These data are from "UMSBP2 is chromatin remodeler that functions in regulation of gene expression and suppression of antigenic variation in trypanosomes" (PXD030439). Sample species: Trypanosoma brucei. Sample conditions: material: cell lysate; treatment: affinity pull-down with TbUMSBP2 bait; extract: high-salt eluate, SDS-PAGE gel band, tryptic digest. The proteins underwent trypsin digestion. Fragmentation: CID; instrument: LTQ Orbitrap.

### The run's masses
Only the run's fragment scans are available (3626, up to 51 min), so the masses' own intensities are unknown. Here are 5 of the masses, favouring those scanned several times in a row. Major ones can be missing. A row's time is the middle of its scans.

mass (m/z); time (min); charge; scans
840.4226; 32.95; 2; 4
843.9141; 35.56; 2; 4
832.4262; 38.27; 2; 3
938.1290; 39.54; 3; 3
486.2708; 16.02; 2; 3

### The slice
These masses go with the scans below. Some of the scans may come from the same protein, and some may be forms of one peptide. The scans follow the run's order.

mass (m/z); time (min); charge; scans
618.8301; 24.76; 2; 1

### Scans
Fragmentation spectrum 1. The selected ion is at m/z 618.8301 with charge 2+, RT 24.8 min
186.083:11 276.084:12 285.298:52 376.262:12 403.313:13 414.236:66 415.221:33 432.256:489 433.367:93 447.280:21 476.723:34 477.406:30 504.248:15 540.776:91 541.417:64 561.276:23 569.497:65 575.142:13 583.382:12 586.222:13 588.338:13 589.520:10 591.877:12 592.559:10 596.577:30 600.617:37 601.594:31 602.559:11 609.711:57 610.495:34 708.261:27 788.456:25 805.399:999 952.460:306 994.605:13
Best candidate: VGKFPFNANSR (highly likely, 90%)
Protein: Dihydrolipoyl dehydrogenase (Q04933)
Labelled peaks:
y5 561.276
y7 805.399
y8 952.460
y8^2+ 476.723
y9^2+ 540.776
b4 432.256
b4-18 414.236
b4-17 415.221
internal NA 186.083

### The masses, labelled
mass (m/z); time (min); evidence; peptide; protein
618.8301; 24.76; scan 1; VGKFPFNANSR; Dihydrolipoyl dehydrogenase (Q04933)